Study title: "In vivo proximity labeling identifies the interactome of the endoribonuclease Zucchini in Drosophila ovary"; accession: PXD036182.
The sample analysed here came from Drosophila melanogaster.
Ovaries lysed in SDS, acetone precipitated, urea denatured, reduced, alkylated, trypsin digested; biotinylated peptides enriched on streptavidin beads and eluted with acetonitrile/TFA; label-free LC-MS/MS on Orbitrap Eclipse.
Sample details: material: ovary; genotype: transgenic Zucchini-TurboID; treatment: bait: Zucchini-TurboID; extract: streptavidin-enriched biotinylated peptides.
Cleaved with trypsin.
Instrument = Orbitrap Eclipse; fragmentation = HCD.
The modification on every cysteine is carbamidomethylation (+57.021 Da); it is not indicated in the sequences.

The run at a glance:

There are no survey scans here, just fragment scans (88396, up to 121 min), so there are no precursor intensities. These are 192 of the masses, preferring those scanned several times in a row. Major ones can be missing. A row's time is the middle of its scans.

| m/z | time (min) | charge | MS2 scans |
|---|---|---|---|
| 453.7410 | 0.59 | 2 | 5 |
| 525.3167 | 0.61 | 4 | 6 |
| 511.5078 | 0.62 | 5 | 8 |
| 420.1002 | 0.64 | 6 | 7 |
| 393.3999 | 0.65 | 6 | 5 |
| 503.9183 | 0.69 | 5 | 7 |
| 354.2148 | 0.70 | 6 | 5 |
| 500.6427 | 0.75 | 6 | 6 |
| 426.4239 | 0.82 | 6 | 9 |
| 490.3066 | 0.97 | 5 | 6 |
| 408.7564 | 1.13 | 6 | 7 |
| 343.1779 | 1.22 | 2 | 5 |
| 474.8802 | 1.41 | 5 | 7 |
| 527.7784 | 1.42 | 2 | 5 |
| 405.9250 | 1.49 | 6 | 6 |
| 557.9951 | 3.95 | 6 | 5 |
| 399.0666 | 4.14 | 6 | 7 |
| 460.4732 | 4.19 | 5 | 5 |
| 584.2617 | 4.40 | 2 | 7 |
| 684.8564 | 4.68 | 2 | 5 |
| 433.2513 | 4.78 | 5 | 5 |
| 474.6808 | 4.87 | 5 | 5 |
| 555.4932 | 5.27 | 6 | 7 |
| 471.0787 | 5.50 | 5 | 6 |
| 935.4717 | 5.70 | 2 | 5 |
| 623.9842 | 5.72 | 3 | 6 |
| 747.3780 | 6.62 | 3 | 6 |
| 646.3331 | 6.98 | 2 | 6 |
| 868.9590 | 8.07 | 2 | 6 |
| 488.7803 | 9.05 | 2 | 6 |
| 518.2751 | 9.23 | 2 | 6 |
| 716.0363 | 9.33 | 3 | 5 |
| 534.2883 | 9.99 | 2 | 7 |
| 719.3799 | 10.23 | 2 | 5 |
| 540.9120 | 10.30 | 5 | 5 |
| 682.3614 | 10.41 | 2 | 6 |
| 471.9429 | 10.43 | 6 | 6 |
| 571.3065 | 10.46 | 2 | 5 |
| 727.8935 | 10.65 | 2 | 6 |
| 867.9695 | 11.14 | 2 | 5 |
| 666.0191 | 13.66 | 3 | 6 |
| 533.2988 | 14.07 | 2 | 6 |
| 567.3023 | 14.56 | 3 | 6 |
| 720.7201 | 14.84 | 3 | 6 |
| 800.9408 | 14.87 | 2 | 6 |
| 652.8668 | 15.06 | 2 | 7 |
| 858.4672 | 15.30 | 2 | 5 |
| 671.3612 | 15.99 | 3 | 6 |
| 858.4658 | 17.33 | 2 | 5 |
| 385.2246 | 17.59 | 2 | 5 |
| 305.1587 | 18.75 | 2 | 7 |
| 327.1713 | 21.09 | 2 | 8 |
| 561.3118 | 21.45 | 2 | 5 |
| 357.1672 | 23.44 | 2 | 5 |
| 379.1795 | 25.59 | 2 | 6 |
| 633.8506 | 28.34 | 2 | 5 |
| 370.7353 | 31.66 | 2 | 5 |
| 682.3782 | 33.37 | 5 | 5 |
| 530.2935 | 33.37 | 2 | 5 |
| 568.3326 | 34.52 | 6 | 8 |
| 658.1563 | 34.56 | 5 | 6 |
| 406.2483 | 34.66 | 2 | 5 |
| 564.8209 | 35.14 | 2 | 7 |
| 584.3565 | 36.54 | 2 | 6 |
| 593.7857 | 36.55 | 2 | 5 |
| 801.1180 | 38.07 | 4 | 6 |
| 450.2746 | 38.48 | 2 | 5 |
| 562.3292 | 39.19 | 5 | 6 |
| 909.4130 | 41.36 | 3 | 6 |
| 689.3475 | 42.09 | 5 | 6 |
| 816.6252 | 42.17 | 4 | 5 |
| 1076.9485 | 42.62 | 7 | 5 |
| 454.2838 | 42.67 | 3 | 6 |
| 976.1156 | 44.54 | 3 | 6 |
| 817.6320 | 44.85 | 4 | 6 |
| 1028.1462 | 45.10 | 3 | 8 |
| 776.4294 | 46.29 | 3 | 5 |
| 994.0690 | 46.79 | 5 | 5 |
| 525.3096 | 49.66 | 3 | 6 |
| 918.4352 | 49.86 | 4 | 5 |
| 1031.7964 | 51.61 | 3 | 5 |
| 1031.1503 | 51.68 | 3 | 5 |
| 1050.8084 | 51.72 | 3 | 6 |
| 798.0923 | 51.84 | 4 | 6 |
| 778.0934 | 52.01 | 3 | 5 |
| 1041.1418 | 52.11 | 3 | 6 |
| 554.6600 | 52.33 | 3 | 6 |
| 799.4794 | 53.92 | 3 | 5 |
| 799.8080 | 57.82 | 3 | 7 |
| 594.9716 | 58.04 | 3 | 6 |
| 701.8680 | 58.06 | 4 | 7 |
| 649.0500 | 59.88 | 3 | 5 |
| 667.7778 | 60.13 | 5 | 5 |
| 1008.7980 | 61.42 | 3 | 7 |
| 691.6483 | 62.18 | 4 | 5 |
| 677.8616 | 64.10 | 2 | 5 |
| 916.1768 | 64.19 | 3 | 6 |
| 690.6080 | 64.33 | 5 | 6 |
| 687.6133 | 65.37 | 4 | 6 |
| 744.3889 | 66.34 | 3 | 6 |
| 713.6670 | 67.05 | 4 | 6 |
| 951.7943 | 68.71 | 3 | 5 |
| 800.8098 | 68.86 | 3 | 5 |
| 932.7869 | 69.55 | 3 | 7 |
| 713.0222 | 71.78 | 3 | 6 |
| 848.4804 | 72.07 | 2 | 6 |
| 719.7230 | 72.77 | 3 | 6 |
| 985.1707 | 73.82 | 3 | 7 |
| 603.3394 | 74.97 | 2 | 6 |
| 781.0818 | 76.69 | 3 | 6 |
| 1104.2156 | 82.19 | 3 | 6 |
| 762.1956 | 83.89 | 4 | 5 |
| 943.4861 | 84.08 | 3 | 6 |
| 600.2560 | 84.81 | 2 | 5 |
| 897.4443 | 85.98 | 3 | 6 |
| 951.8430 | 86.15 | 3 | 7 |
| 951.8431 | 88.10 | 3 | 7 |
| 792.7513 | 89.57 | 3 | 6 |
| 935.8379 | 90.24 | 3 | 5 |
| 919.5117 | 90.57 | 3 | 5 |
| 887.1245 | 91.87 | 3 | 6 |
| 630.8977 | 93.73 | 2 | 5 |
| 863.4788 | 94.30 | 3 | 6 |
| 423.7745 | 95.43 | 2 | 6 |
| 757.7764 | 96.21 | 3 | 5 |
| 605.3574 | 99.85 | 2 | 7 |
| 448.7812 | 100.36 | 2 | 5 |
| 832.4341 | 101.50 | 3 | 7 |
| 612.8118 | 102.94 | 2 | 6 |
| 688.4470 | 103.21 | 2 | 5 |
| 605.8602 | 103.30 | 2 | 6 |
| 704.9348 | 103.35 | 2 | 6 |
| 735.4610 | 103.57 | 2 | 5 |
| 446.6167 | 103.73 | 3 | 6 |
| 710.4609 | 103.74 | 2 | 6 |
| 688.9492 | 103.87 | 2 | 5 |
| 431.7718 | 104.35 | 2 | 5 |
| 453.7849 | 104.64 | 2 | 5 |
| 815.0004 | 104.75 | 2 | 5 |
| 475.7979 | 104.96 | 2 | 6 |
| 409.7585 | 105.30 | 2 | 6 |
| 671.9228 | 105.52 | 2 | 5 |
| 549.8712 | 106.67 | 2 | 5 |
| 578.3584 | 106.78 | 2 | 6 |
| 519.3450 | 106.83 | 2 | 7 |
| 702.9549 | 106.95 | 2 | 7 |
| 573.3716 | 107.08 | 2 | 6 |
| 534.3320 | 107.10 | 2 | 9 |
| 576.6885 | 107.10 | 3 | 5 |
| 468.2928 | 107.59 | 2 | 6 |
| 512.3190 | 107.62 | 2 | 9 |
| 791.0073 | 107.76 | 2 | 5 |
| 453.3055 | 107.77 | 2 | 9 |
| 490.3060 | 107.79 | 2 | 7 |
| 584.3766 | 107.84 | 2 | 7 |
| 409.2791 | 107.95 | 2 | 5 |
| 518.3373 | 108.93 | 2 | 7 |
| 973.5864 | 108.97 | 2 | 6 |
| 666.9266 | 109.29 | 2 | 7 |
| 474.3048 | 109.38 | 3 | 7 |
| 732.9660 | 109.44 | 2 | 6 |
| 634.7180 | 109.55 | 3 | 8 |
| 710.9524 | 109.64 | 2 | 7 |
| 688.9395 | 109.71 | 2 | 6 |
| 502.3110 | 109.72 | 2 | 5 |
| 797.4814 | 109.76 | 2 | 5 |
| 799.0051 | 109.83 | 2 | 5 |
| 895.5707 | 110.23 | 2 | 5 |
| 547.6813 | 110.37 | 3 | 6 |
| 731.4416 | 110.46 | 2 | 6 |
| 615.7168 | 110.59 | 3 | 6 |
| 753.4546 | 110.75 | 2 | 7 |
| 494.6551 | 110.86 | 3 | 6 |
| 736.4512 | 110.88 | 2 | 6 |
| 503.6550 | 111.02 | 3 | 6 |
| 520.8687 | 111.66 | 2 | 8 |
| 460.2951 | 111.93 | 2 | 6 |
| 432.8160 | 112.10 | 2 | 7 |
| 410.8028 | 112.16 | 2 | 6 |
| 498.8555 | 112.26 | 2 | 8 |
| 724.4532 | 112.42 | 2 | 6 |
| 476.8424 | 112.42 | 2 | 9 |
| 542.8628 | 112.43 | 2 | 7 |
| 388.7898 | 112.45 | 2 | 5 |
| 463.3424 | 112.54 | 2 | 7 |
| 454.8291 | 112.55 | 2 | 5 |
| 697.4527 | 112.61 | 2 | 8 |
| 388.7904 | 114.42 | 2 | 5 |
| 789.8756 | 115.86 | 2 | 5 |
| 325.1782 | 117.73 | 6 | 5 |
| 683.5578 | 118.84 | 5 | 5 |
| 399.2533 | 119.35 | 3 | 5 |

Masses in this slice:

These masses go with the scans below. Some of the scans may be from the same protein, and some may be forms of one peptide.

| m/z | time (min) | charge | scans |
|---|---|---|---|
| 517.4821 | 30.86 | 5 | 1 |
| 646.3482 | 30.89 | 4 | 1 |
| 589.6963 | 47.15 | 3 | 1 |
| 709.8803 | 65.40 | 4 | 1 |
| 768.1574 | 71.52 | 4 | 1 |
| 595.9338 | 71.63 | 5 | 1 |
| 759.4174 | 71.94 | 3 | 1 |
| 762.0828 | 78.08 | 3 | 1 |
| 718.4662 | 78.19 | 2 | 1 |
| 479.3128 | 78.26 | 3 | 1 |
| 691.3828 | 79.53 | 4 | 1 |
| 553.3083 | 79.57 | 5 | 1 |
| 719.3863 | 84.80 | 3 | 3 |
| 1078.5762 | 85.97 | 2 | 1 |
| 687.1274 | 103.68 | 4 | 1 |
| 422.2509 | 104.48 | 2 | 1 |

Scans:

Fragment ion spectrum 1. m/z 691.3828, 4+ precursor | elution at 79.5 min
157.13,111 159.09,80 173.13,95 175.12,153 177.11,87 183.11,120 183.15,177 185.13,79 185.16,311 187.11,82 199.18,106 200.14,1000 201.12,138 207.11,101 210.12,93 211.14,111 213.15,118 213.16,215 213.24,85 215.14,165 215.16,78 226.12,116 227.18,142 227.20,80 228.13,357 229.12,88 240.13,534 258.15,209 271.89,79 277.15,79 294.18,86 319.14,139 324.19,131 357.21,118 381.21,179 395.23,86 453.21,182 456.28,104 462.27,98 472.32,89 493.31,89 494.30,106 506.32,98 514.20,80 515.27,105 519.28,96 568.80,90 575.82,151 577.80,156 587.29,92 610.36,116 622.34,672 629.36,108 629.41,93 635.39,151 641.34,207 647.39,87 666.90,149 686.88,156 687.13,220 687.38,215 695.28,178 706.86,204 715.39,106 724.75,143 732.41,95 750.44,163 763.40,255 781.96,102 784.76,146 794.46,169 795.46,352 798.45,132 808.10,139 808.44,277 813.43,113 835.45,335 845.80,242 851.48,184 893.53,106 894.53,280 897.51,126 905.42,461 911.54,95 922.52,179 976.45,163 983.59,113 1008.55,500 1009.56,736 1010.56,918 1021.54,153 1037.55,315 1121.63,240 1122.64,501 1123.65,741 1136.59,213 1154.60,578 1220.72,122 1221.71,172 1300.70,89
Possible identities:
#1 QVIAVARTADLVLMMLDATKPNVHR 0.99
Source protein: AT06125p (Dmel\CG6195, Q9VDV2)
Fragment assignments:
m/z 175.12: y1
m/z 622.34: y5
m/z 750.44: y6
m/z 851.48: y7
m/z 922.52: y8
m/z 1037.55: y9
m/z 519.28: y9(2+)
m/z 575.82: y10(2+)
m/z 641.34: y11(2+)
m/z 706.86: y12(2+)
m/z 763.40: y13(2+)
m/z 808.10: y22(3+)
m/z 845.80: y23(3+)
m/z 228.13: b2
m/z 784.76: b22(3+)
m/z 210.12: b2-H2O
m/z 324.19: b3-NH3
m/z 395.23: b4-NH3
m/z 493.31: b5-H2O
m/z 494.30: b5-NH3
m/z 1008.55: b10-NH3
m/z 1121.63: b11-NH3
m/z 610.36: b12-H2O(2+)
m/z 666.90: b13-H2O(2+)
m/z 200.14: a2
m/z 686.88: parent-H2O(4+)
m/z 687.13: parent-NH3(4+)
m/z 687.38: parent-NH3(4+) iso1
m/z 808.44: y22(3+) iso1

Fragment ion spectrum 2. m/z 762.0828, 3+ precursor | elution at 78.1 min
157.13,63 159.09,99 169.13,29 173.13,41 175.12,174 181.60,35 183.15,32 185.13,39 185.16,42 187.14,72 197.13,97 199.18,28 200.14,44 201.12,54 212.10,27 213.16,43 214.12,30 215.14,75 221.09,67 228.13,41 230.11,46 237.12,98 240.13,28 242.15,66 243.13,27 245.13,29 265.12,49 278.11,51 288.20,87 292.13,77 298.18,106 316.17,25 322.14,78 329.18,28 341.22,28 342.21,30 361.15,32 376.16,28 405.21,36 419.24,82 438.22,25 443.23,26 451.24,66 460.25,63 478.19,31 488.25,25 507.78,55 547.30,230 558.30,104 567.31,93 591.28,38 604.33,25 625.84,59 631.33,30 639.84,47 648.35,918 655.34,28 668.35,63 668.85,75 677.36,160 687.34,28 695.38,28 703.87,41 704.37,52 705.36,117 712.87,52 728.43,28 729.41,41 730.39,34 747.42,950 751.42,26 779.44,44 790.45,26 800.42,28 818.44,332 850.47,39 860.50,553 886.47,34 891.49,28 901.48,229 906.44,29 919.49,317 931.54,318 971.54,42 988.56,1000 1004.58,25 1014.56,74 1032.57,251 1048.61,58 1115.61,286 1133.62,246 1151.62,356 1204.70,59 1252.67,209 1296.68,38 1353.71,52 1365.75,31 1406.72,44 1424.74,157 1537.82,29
Possible identities:
#1 KVNSEFLTLTYGALVTQMLR 0.99
Source protein: Trafficking protein particle complex subunit (Bet3, Q9VSY8)
Fragment assignments:
m/z 175.12: y1
m/z 288.20: y2
m/z 419.24: y3
m/z 547.30: y4
m/z 648.35: y5
m/z 747.42: y6
m/z 860.50: y7
m/z 931.54: y8
m/z 988.56: y9
m/z 1151.62: y10
m/z 1252.67: y11
m/z 1365.75: y12
m/z 790.45: y14(2+)
m/z 342.21: b3
m/z 705.36: b6
m/z 818.44: b7
m/z 919.49: b8
m/z 460.25: b8(2+)
m/z 1032.57: b9
m/z 1133.62: b10
m/z 567.31: b10(2+)
m/z 1296.68: b11
m/z 1353.71: b12
m/z 677.36: b12(2+)
m/z 1424.74: b13
m/z 712.87: b13(2+)
m/z 1537.82: b14
m/z 631.33: y5-NH3
m/z 316.17: y5-NH3(2+)
m/z 729.41: y6-H2O
m/z 730.39: y6-NH3
m/z 971.54: y9-NH3
m/z 687.34: b6-H2O
m/z 800.42: b7-H2O
m/z 901.48: b8-H2O
m/z 451.24: b8-H2O(2+)
m/z 1014.56: b9-H2O
m/z 507.78: b9-H2O(2+)
m/z 1115.61: b10-H2O
m/z 558.30: b10-H2O(2+)
m/z 639.84: b11-H2O(2+)
m/z 668.35: b12-H2O(2+)
m/z 1406.72: b13-H2O
m/z 703.87: b13-H2O(2+)
m/z 891.49: a8
m/z 1004.58: a9
m/z 157.13: AL-CO internal
m/z 173.13: VT-CO internal
m/z 185.13: AL internal
m/z 185.16: LV-CO internal
m/z 187.14: LT-CO internal
m/z 197.13: LT-H2O internal
m/z 201.12: VT internal
m/z 212.10: TQ-H2O internal
m/z 213.16: LV internal
m/z 214.12: VN internal
m/z 215.14: LT internal
m/z 221.09: YG internal
m/z 230.11: TQ internal
m/z 237.12: TY-CO internal
m/z 242.15: GAL internal
m/z 265.12: TY internal
m/z 292.13: YGA internal
m/z 322.14: TYG internal
m/z 329.18: VTQ internal
m/z 341.22: GALV internal
m/z 361.15: TQM internal
m/z 405.21: YGAL internal
m/z 478.19: NSEF internal
m/z 668.85: b12-H2O(2+) iso1
m/z 704.37: b13-H2O(2+) iso1

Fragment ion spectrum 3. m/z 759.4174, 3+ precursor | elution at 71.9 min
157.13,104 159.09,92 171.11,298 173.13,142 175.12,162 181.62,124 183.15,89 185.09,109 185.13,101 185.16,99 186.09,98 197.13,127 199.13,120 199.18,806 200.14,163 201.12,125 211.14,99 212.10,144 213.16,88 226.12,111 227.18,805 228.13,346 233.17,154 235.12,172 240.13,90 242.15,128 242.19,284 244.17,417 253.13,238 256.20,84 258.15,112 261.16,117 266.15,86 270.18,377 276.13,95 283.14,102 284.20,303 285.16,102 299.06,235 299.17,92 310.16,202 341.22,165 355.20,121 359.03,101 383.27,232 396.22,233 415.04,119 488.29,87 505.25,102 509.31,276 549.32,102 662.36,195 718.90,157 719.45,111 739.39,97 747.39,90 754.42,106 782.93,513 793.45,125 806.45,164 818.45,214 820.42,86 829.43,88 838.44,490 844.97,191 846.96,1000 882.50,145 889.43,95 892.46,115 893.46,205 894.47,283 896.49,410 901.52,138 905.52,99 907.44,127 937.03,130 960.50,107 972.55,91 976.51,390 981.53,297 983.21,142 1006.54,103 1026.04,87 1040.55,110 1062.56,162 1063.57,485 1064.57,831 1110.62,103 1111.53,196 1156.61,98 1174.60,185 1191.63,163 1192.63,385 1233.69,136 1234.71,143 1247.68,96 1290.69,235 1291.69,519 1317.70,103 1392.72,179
Possible identities:
#1 VALIGFPSVGK(+226.08)STMLSTLTK 0.25
#2 VALIGFPSVGKSTMLSTLTK(+226.08) 0.15
Source protein: AT06125p (Dmel\CG6195, Q9VDV2), if the peptide is right
Fragment assignments for the leading candidate:
m/z 549.32: y5
m/z 793.45: y7
m/z 981.53: y9
m/z 1392.72: y11
m/z 838.44: y14(2+)
m/z 171.11: b2
m/z 284.20: b3
m/z 1317.70: y10-H2O
m/z 829.43: y14-H2O(2+)
m/z 1006.54: b18-NH3(2+)
m/z 256.20: a3

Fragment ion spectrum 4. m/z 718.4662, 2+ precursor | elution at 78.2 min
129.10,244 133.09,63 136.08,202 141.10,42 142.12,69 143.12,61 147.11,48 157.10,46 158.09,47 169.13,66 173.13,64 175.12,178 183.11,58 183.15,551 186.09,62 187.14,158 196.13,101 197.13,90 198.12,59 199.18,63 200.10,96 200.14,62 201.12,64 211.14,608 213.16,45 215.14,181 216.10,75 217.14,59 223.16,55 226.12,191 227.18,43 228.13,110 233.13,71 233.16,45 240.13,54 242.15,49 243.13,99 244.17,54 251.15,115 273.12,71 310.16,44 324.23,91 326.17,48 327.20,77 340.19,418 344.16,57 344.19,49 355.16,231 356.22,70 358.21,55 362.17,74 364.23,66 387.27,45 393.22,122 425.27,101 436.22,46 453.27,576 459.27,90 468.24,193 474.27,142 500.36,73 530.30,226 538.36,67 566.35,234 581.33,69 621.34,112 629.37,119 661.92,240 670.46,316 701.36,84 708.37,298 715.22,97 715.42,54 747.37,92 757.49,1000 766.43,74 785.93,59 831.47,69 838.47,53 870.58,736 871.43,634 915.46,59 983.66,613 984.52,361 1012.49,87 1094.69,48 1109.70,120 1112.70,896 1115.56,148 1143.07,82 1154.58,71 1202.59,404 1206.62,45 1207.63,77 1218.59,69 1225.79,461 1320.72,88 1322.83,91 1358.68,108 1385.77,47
Possible identities:
#1 IPIELISGIIVLR 0.99
Source protein: DNA repair endonuclease XPF (mei-9, Q24087)
Fragment assignments:
m/z 175.12: y1
m/z 387.27: y3
m/z 500.36: y4
m/z 670.46: y6
m/z 757.49: y7
m/z 870.58: y8
m/z 983.66: y9
m/z 1112.70: y10
m/z 1225.79: y11
m/z 1322.83: y12
m/z 661.92: y12(2+)
m/z 211.14: b2
m/z 324.23: b3
m/z 453.27: b4
m/z 566.35: b5
m/z 158.09: y1-NH3
m/z 1094.69: y10-H2O
m/z 183.15: a2
m/z 425.27: a4
m/z 538.36: a5
m/z 173.13: IS-CO internal
m/z 183.11: IS-H2O internal
m/z 199.18: LI-CO internal
m/z 201.12: IS internal
m/z 213.16: IV internal
m/z 215.14: IE-CO internal
m/z 227.18: LI internal
m/z 243.13: IE internal
m/z 340.19: PIE internal
m/z 356.22: IEL internal

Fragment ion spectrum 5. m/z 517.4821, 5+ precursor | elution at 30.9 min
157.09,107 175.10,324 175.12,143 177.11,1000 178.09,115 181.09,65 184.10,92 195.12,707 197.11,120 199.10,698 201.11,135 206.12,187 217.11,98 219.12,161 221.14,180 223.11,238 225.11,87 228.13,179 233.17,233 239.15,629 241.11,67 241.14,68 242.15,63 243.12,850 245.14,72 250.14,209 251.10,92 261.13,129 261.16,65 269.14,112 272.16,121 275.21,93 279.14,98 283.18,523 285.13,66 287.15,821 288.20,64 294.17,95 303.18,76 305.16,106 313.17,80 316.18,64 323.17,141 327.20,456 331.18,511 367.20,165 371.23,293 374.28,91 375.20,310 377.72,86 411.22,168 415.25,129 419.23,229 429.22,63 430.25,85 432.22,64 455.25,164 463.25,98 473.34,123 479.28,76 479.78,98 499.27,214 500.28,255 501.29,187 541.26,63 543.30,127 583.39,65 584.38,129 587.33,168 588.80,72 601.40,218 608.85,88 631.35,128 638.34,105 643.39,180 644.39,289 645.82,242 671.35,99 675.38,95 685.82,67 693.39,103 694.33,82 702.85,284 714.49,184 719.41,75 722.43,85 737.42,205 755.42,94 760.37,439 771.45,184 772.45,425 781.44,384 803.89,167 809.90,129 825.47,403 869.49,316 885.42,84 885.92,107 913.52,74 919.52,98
Possible identities:
#1 YSPQRVGIAHVMADEDVIQVVKK via the M+1 peak 0.85
Source protein: AT06125p (Dmel\CG6195, Q9VDV2)
Fragment assignments:
m/z 275.21: y2
m/z 374.28: y3
m/z 473.34: y4
m/z 601.40: y5
m/z 714.49: y6
m/z 251.10: b2
m/z 885.42: b16(2+)
m/z 584.38: y5-NH3
m/z 223.11: a2
m/z 885.92: b16(2+) iso1

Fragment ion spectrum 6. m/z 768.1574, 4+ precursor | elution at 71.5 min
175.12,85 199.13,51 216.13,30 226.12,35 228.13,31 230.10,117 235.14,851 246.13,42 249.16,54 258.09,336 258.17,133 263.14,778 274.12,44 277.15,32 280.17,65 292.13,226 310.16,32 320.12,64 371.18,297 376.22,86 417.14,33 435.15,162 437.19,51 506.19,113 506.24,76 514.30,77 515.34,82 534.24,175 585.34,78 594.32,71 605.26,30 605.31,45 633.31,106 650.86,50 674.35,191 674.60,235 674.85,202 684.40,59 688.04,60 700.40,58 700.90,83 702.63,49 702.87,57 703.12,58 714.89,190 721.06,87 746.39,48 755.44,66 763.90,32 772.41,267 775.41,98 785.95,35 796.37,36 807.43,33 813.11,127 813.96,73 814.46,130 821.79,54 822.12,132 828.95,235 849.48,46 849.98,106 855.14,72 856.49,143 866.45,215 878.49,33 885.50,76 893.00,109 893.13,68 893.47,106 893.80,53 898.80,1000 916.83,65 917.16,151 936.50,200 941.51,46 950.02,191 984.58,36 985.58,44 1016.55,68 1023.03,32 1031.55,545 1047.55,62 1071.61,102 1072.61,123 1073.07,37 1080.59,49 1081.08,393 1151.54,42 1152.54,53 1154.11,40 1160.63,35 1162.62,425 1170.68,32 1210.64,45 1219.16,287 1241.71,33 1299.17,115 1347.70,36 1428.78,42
Possible identities:
#1 VYLPCLYVYNKIDQISIEEVDRLAR 0.99
Source protein: AT06125p (Dmel\CG6195, Q9VDV2)
Fragment assignments:
m/z 175.12: y1
m/z 515.34: y4
m/z 258.17: y4(2+)
m/z 594.32: y10(2+)
m/z 650.86: y11(2+)
m/z 1428.78: y12
m/z 714.89: y12(2+)
m/z 772.41: y13(2+)
m/z 828.95: y14(2+)
m/z 893.00: y15(2+)
m/z 950.02: y16(2+)
m/z 1031.55: y17(2+)
m/z 688.04: y17(3+)
m/z 1081.08: y18(2+)
m/z 721.06: y18(3+)
m/z 1162.62: y19(2+)
m/z 775.41: y19(3+)
m/z 1219.16: y20(2+)
m/z 813.11: y20(3+)
m/z 1299.17: y21(2+)
m/z 866.45: y21(3+)
m/z 1347.70: y22(2+)
m/z 898.80: y22(3+)
m/z 674.35: y22(4+)
m/z 936.50: y23(3+)
m/z 702.63: y23(4+)
m/z 263.14: b2
m/z 376.22: b3
m/z 633.31: b5
m/z 746.39: b6
m/z 763.90: b12(2+)
m/z 941.51: y16-NH3(2+)
m/z 1023.03: y17-NH3(2+)
m/z 1154.11: y19-NH3(2+)
m/z 1210.64: y20-NH3(2+)
m/z 235.14: a2
m/z 605.31: a5
m/z 230.10: PC-CO internal
m/z 246.13: CL-CO internal
m/z 249.16: YL-CO internal
m/z 258.09: PC internal
m/z 274.12: CL internal
m/z 277.15: YL internal
m/z 371.18: LPC internal
m/z 437.19: CLY internal
m/z 534.24: YLPC internal
m/z 796.37: PCLYVY internal
m/z 674.60: y22(4+) iso1
m/z 674.85: y22(4+) iso2
m/z 702.87: y23(4+) iso1
m/z 703.12: y23(4+) iso2

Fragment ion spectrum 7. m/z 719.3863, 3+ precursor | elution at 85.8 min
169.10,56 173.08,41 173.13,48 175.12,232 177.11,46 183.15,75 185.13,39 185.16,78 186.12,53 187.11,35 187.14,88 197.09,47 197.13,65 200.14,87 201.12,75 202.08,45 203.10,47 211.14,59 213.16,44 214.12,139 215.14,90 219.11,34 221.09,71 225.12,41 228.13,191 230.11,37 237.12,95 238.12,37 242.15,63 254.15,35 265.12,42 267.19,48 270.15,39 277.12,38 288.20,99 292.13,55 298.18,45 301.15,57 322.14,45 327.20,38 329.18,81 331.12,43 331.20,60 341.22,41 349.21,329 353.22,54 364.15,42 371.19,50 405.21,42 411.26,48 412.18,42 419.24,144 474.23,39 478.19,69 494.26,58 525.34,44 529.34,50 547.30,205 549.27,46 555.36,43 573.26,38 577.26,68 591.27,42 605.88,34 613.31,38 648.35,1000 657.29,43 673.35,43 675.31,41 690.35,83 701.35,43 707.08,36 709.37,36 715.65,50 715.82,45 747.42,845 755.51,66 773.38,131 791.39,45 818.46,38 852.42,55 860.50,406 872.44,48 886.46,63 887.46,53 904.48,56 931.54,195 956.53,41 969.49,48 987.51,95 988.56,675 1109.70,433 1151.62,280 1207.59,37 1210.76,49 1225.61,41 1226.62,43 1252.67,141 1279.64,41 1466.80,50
Compared with scan 2, this peptide measures about 128.09 Da lighter. The peaks in common include that scan's y4, y5, y6, y7, y8, y9, y10 and y11. Moved by the same mass: scan 2's b3 to 214.12 (b2 here), b6 to 577.26 (b5 here), b7 to 690.35 (b6 here), b8 to 791.39 (b7 here), b9 to 904.48 (b8 here).
Possible identities:
#1 VNSEFLTLTYGALVTQMLR 0.99
Source protein: Trafficking protein particle complex subunit (Bet3, Q9VSY8)
Fragment assignments:
m/z 175.12: y1
m/z 288.20: y2
m/z 419.24: y3
m/z 547.30: y4
m/z 648.35: y5
m/z 747.42: y6
m/z 860.50: y7
m/z 931.54: y8
m/z 988.56: y9
m/z 1151.62: y10
m/z 1252.67: y11
m/z 1466.80: y13
m/z 214.12: b2
m/z 301.15: b3
m/z 577.26: b5
m/z 690.35: b6
m/z 791.39: b7
m/z 904.48: b8
m/z 1225.61: b11
m/z 197.09: b2-NH3
m/z 412.18: b4-H2O
m/z 773.38: b7-H2O
m/z 886.46: b8-H2O
m/z 887.46: b8-NH3
m/z 987.51: b9-H2O
m/z 1207.59: b11-H2O
m/z 186.12: a2
m/z 549.27: a5
m/z 173.13: VT-CO internal
m/z 185.13: AL internal
m/z 185.16: LV-CO internal
m/z 187.14: LT-CO internal
m/z 197.13: LT-H2O internal
m/z 201.12: VT internal
m/z 202.08: NS internal
m/z 213.16: LV internal
m/z 215.14: LT internal
m/z 221.09: YG internal
m/z 230.11: TQ internal
m/z 237.12: TY-CO internal
m/z 242.15: GAL internal
m/z 265.12: TY internal
m/z 277.12: EF internal
m/z 292.13: YGA internal
m/z 322.14: TYG internal
m/z 329.18: VTQ internal
m/z 331.12: NSE internal
m/z 341.22: GALV internal
m/z 364.15: SEF internal
m/z 405.21: YGAL internal
m/z 478.19: NSEF internal
m/z 1226.62: b11 iso1

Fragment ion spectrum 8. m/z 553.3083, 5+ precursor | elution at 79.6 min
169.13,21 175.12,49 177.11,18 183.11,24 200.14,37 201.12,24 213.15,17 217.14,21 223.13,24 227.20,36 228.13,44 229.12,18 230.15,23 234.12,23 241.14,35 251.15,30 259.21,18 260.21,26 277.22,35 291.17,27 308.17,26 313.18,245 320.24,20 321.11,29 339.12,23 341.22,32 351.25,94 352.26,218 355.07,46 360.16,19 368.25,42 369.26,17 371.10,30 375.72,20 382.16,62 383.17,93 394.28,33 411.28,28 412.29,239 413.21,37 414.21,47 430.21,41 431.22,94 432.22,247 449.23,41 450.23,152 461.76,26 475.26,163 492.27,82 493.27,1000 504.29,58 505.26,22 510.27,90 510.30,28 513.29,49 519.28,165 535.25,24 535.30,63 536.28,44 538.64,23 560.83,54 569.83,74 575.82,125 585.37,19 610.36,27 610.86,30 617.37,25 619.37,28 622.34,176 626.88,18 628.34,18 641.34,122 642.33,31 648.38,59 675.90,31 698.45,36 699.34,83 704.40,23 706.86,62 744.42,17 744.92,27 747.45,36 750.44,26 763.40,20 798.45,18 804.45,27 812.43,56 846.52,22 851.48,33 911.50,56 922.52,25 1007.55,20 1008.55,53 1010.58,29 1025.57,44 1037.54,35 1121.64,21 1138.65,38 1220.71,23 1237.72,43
The same neutral mass as scan 1, at another charge and at about the same time. The peaks in common include scan 1's y7, y8, y9, y9(2+), y10(2+), y11(2+), y12(2+) and y13(2+).
Possible identities:
#1 QVIAVARTADLVLMMLDATKPNVHR 0.99
Source protein: AT06125p (Dmel\CG6195, Q9VDV2)
Fragment assignments:
m/z 175.12: y1
m/z 622.34: y5
m/z 750.44: y6
m/z 375.72: y6(2+)
m/z 851.48: y7
m/z 922.52: y8
m/z 461.76: y8(2+)
m/z 1037.54: y9
m/z 519.28: y9(2+)
m/z 575.82: y10(2+)
m/z 641.34: y11(2+)
m/z 706.86: y12(2+)
m/z 763.40: y13(2+)
m/z 228.13: b2
m/z 341.22: b3
m/z 1025.57: b10
m/z 513.29: b10(2+)
m/z 1138.65: b11
m/z 569.83: b11(2+)
m/z 1237.72: b12
m/z 619.37: b12(2+)
m/z 1008.55: b10-NH3
m/z 504.29: b10-H2O(2+)
m/z 560.83: b11-H2O(2+)
m/z 1220.71: b12-NH3
m/z 610.36: b12-H2O(2+)
m/z 200.14: a2
m/z 360.16: MLD internal
m/z 610.86: b12-H2O(2+) iso1

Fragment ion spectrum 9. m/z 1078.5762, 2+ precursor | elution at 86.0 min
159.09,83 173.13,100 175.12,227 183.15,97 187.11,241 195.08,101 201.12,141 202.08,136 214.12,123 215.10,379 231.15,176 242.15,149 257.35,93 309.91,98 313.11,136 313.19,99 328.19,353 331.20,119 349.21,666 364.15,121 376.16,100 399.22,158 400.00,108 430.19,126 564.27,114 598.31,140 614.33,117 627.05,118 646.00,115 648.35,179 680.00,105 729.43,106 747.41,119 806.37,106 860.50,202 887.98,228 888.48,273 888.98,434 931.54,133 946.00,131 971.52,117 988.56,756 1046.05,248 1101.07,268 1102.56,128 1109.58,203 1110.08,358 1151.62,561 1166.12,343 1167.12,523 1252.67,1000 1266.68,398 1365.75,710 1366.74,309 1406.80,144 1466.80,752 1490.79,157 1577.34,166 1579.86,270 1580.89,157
Same neutral mass as scan 7, at another charge and at about the same time. The peaks in common include scan 7's y5, y6, y7, y8, y9, y10, y11 and y13.
Possible identities:
#1 VNSEFLTLTYGALVTQMLR 0.99
Source protein: Trafficking protein particle complex subunit (Bet3, Q9VSY8)
Fragment assignments:
m/z 175.12: y1
m/z 648.35: y5
m/z 747.41: y6
m/z 860.50: y7
m/z 931.54: y8
m/z 988.56: y9
m/z 1151.62: y10
m/z 1252.67: y11
m/z 1365.75: y12
m/z 1466.80: y13
m/z 214.12: b2
m/z 430.19: b4
m/z 1490.79: b14-H2O
m/z 242.15: GAL internal
m/z 364.15: SEF internal

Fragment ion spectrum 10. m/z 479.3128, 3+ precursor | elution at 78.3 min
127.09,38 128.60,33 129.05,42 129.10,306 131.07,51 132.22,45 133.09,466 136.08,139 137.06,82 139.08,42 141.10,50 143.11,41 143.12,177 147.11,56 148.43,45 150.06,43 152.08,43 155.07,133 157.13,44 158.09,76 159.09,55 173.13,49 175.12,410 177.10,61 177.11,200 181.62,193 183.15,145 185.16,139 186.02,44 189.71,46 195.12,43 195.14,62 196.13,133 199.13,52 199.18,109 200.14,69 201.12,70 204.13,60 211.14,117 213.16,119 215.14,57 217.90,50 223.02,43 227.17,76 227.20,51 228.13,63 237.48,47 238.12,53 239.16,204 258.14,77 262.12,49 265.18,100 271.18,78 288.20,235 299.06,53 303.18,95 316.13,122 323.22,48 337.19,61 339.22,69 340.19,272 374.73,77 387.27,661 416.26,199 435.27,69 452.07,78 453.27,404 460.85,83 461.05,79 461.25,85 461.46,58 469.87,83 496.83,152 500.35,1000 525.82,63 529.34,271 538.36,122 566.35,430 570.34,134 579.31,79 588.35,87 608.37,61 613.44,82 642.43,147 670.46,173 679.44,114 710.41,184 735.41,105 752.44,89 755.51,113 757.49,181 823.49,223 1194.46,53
The same neutral mass as scan 4, in a different charge state and at about the same time. Shared peaks include scan 4's b2, b4, b5, y1, y3, y4, y6 and y7.
Possible identities:
#1 IPIELISGIIVLR 0.99
Source protein: DNA repair endonuclease XPF (mei-9, Q24087)
Fragment assignments:
m/z 175.12: y1
m/z 288.20: y2
m/z 387.27: y3
m/z 500.35: y4
m/z 613.44: y5
m/z 670.46: y6
m/z 757.49: y7
m/z 211.14: b2
m/z 453.27: b4
m/z 566.35: b5
m/z 679.44: b6
m/z 823.49: b8
m/z 158.09: y1-NH3
m/z 271.18: y2-NH3
m/z 183.15: a2
m/z 538.36: a5
m/z 258.14: ISG internal
m/z 340.19: PIE internal

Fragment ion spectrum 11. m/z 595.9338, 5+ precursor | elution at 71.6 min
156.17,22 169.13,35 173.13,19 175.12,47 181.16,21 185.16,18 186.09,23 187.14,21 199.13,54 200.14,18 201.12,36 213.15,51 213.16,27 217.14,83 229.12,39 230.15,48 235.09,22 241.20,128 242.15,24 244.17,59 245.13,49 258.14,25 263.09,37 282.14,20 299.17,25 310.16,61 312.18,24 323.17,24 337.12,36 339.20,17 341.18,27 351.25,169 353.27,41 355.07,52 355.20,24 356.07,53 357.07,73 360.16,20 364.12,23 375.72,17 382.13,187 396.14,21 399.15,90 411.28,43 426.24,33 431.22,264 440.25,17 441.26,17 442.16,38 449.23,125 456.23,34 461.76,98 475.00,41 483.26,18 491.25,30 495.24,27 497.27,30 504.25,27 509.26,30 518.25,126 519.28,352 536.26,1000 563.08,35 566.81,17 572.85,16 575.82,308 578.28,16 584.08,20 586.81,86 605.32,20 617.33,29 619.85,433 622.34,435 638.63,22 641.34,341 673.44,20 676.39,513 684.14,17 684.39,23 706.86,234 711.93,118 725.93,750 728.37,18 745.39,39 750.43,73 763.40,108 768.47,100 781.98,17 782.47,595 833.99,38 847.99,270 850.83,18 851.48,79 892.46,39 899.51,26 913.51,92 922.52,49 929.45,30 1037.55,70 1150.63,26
Against scan 8, this peptide measures about 213.13 Da heavier. Recurring here: that scan's y8, y8(2+), y9, y9(2+), y10(2+), y11(2+), y12(2+) and y13(2+). Moved by the same mass, divided by the ion's charge: scan 8's b2 to 441.26 (b4 here), b10(2+) to 619.85 (b12(2+) here), b11(2+) to 676.39 (b13(2+) here), b12(2+) to 725.93 (b14(2+) here).
Possible identities:
#1 GRQVIAVARTADLVLMMLDATKPNVHR 0.99
Source protein: AT06125p (Dmel\CG6195, Q9VDV2)
Fragment assignments:
m/z 175.12: y1
m/z 312.18: y2
m/z 622.34: y5
m/z 750.43: y6
m/z 375.72: y6(2+)
m/z 851.48: y7
m/z 426.24: y7(2+)
m/z 922.52: y8
m/z 461.76: y8(2+)
m/z 1037.55: y9
m/z 519.28: y9(2+)
m/z 1150.63: y10
m/z 575.82: y10(2+)
m/z 641.34: y11(2+)
m/z 706.86: y12(2+)
m/z 763.40: y13(2+)
m/z 441.26: b4
m/z 619.85: b12(2+)
m/z 676.39: b13(2+)
m/z 725.93: b14(2+)
m/z 782.47: b15(2+)
m/z 847.99: b16(2+)
m/z 913.51: b17(2+)
m/z 605.32: y5-NH3
m/z 566.81: y10-H2O(2+)
m/z 185.16: VI-CO internal
m/z 201.12: DL-CO internal
m/z 213.16: VI internal
m/z 217.14: LM-CO internal
m/z 229.12: DL internal
m/z 230.15: TK internal
m/z 235.09: MM-CO internal
m/z 242.15: AVA internal
m/z 245.13: LM internal
m/z 263.09: MM internal
m/z 360.16: MLD internal

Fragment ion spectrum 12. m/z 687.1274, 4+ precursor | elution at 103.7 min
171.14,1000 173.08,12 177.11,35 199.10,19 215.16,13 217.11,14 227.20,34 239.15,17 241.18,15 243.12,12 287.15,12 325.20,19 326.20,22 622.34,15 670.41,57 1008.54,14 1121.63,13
Against scan 8, the neutral mass is about 17.02 Da lighter. Recurring here: scan 8's y5. Moved by the same mass: scan 8's b10 to 1008.54, b11 to 1121.63.
Possible identities:
#1 (-17.03)-QVIAVARTADLVLMMLDATKPNVHR 0.60
Source protein: AT06125p (Dmel\CG6195, Q9VDV2), if the peptide is right
Fragment assignments:
m/z 622.34: y5
m/z 1008.54: b10
m/z 1121.63: b11

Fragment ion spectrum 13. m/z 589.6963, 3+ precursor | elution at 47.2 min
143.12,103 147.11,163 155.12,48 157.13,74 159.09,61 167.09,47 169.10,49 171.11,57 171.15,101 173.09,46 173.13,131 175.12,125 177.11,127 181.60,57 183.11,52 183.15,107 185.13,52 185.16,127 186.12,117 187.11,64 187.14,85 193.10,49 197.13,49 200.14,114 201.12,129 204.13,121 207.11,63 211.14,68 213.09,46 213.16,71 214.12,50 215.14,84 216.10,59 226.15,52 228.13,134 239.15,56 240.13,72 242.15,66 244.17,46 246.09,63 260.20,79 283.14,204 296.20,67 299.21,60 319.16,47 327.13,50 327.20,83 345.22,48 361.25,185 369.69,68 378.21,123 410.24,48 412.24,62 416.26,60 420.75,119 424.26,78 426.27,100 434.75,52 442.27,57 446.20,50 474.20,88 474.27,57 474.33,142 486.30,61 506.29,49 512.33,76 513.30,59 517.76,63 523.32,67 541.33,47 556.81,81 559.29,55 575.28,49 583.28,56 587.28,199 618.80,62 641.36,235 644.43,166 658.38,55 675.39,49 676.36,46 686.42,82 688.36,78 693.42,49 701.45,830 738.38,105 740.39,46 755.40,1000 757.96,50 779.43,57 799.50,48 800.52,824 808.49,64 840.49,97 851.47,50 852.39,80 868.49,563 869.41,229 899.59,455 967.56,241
Possible identities:
#1 KPSLSQNIVVGGIITLK 0.99
Source protein: LD06050p (Dmel\CG5026, Q8SZY7)
Fragment assignments:
m/z 147.11: y1
m/z 260.20: y2
m/z 361.25: y3
m/z 474.33: y4
m/z 644.43: y6
m/z 701.45: y7
m/z 800.52: y8
m/z 899.59: y9
m/z 226.15: b2
m/z 426.27: b4
m/z 513.30: b5
m/z 641.36: b6
m/z 755.40: b7
m/z 378.21: b7(2+)
m/z 868.49: b8
m/z 434.75: b8(2+)
m/z 967.56: b9
m/z 738.38: b7-NH3
m/z 369.69: b7-NH3(2+)
m/z 851.47: b8-NH3
m/z 840.49: a8
m/z 143.12: GI-CO internal
m/z 171.11: GI internal
m/z 173.13: SL-CO internal
m/z 183.11: SL-H2O internal
m/z 185.16: IV-CO internal
m/z 187.14: IT-CO internal
m/z 197.13: IT-H2O internal
m/z 200.14: NI-CO internal
m/z 201.12: SL internal
m/z 213.16: IV internal
m/z 214.12: VGG internal
m/z 215.14: IT internal
m/z 216.10: SQ internal
m/z 228.13: NI internal
m/z 327.20: NIV internal

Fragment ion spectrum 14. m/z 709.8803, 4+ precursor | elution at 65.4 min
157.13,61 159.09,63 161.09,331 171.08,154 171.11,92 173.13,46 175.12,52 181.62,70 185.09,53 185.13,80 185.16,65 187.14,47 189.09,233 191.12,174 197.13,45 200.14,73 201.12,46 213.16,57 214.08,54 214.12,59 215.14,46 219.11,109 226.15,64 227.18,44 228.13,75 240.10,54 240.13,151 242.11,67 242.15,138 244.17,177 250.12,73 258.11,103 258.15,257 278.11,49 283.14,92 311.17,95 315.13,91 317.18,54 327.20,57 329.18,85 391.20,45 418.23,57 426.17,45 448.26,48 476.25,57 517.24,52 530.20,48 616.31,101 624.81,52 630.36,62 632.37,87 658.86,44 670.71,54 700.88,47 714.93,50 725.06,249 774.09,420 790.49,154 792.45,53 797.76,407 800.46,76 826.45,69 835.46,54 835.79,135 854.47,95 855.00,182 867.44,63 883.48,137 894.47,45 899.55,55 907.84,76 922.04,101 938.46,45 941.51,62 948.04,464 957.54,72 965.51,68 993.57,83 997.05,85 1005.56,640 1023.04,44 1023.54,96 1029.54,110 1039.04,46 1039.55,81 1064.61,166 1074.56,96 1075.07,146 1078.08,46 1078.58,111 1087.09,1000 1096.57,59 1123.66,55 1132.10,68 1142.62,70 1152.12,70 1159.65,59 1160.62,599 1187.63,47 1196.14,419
Possible identities:
#1 TSSGLAFYDWETLQLVRRIEVQPK 0.90
Source protein: Coatomer subunit beta' (beta'COP, O62621)
Fragment assignments:
m/z 244.17: y2
m/z 790.49: y13(2+)
m/z 855.00: y14(2+)
m/z 948.04: y15(2+)
m/z 632.37: y15(3+)
m/z 1005.56: y16(2+)
m/z 670.71: y16(3+)
m/z 1087.09: y17(2+)
m/z 725.06: y17(3+)
m/z 1160.62: y18(2+)
m/z 774.09: y18(3+)
m/z 1196.14: y19(2+)
m/z 797.76: y19(3+)
m/z 835.46: y20(3+)
m/z 854.47: y21(3+)
m/z 883.48: y22(3+)
m/z 189.09: b2
m/z 226.15: y2-H2O
m/z 997.05: y16-NH3(2+)
m/z 1078.08: y17-H2O(2+)
m/z 1078.58: y17-NH3(2+)
m/z 1152.12: y18-NH3(2+)
m/z 1187.63: y19-NH3(2+)
m/z 171.08: b2-H2O
m/z 258.11: b3-H2O
m/z 315.13: b4-H2O
m/z 161.09: a2
m/z 157.13: LA-CO internal
m/z 171.11: GL internal
m/z 185.13: LA internal
m/z 185.16: LV-CO internal
m/z 187.14: TL-CO internal
m/z 191.12: AF-CO internal
m/z 197.13: TL-H2O internal
m/z 200.14: VQ-CO internal
m/z 213.16: LV internal
m/z 215.14: TL internal
m/z 219.11: AF internal
m/z 228.13: VQ internal
m/z 240.13: SGL-H2O internal
m/z 242.15: LQ internal
m/z 258.15: SGL internal
m/z 329.18: SGLA internal
m/z 426.17: FYD internal
m/z 159.09: Imm-W
m/z 835.79: y20(3+) iso1

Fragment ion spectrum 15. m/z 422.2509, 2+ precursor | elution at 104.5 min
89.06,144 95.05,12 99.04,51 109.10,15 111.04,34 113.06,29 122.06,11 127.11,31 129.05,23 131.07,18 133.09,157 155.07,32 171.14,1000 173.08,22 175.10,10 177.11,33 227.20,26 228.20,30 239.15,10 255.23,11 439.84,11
Possible identities: unknown

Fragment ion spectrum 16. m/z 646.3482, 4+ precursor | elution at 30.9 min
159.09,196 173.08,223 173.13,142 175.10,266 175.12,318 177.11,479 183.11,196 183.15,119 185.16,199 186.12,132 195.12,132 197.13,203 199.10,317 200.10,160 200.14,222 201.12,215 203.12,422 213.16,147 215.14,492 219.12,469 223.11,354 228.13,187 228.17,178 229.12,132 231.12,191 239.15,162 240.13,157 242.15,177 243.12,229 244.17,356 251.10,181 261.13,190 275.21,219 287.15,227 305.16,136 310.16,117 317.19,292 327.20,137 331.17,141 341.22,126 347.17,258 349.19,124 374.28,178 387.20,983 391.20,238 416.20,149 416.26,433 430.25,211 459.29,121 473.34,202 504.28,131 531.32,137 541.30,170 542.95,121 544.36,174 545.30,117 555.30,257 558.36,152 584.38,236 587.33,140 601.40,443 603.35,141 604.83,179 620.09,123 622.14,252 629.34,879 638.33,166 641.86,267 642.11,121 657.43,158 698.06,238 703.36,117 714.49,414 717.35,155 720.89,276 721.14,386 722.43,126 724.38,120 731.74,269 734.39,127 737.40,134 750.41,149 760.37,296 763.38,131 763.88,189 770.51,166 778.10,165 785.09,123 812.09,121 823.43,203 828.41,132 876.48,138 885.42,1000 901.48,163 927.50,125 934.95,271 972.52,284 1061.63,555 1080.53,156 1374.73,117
Possible identities:
#1 YSPQRVGIAHVMADEDVIQVVKK 0.99
Source protein: AT06125p (Dmel\CG6195, Q9VDV2)
Fragment assignments:
m/z 275.21: y2
m/z 374.28: y3
m/z 473.34: y4
m/z 601.40: y5
m/z 714.49: y6
m/z 1374.73: y12
m/z 737.40: y13(2+)
m/z 778.10: y21(3+)
m/z 251.10: b2
m/z 901.48: b8
m/z 972.52: b9
m/z 555.30: b10(2+)
m/z 604.83: b11(2+)
m/z 763.38: b14(2+)
m/z 885.42: b16(2+)
m/z 934.95: b17(2+)
m/z 584.38: y5-NH3
m/z 223.11: a2
m/z 242.15: GIA internal
m/z 327.20: QVV internal
m/z 341.22: VIQ internal
m/z 763.88: b14(2+) iso1

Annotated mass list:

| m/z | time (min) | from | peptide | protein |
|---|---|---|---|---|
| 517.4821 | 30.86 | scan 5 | YSPQRVGIAHVMADEDVIQVVKK via the M+1 peak | AT06125p (Q9VDV2) |
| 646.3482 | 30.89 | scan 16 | YSPQRVGIAHVMADEDVIQVVKK | AT06125p (Q9VDV2) |
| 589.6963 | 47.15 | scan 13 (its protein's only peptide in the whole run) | KPSLSQNIVVGGIITLK | LD06050p (Q8SZY7) (rests on one peptide) |
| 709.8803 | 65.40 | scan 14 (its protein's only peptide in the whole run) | TSSGLAFYDWETLQLVRRIEVQPK | beta'COP (rests on one peptide) |
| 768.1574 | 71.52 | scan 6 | VYLPCLYVYNKIDQISIEEVDRLAR | AT06125p (Q9VDV2) |
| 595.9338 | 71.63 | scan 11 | GRQVIAVARTADLVLMMLDATKPNVHR | AT06125p (Q9VDV2) |
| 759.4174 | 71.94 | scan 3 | VALIGFPSVGK(+226.08)STMLSTLTK (only a guess) | AT06125p (Q9VDV2), if the peptide is right |
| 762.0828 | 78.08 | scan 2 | KVNSEFLTLTYGALVTQMLR | Bet3 |
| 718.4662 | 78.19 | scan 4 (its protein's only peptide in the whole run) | IPIELISGIIVLR | mei-9 (rests on one peptide) |
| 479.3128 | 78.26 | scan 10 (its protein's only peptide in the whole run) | IPIELISGIIVLR | mei-9 (rests on one peptide) |
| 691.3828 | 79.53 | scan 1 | QVIAVARTADLVLMMLDATKPNVHR | AT06125p (Q9VDV2) |
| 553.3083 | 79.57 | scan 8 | QVIAVARTADLVLMMLDATKPNVHR | AT06125p (Q9VDV2) |
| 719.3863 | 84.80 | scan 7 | VNSEFLTLTYGALVTQMLR | Bet3 |
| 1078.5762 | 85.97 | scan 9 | VNSEFLTLTYGALVTQMLR | Bet3 |
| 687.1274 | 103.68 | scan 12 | (-17.03)-QVIAVARTADLVLMMLDATKPNVHR (uncertain) | AT06125p (Q9VDV2), if the peptide is right |
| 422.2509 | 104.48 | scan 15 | unlabelled | - |

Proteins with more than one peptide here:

- Scans 1, 5, 6, 8, 11 and 16: 4 peptides of AT06125p (Dmel\CG6195, Q9VDV2). These scans cover residues 129-155, 236-260 and 341-363 of its 363 residues. Scans 3 and 12 may belong here too.
- Scans 2, 7 and 9: 2 peptides of Trafficking protein particle complex subunit (Bet3, Q9VSY8). These scans cover residues 12-31 of its 178 residues.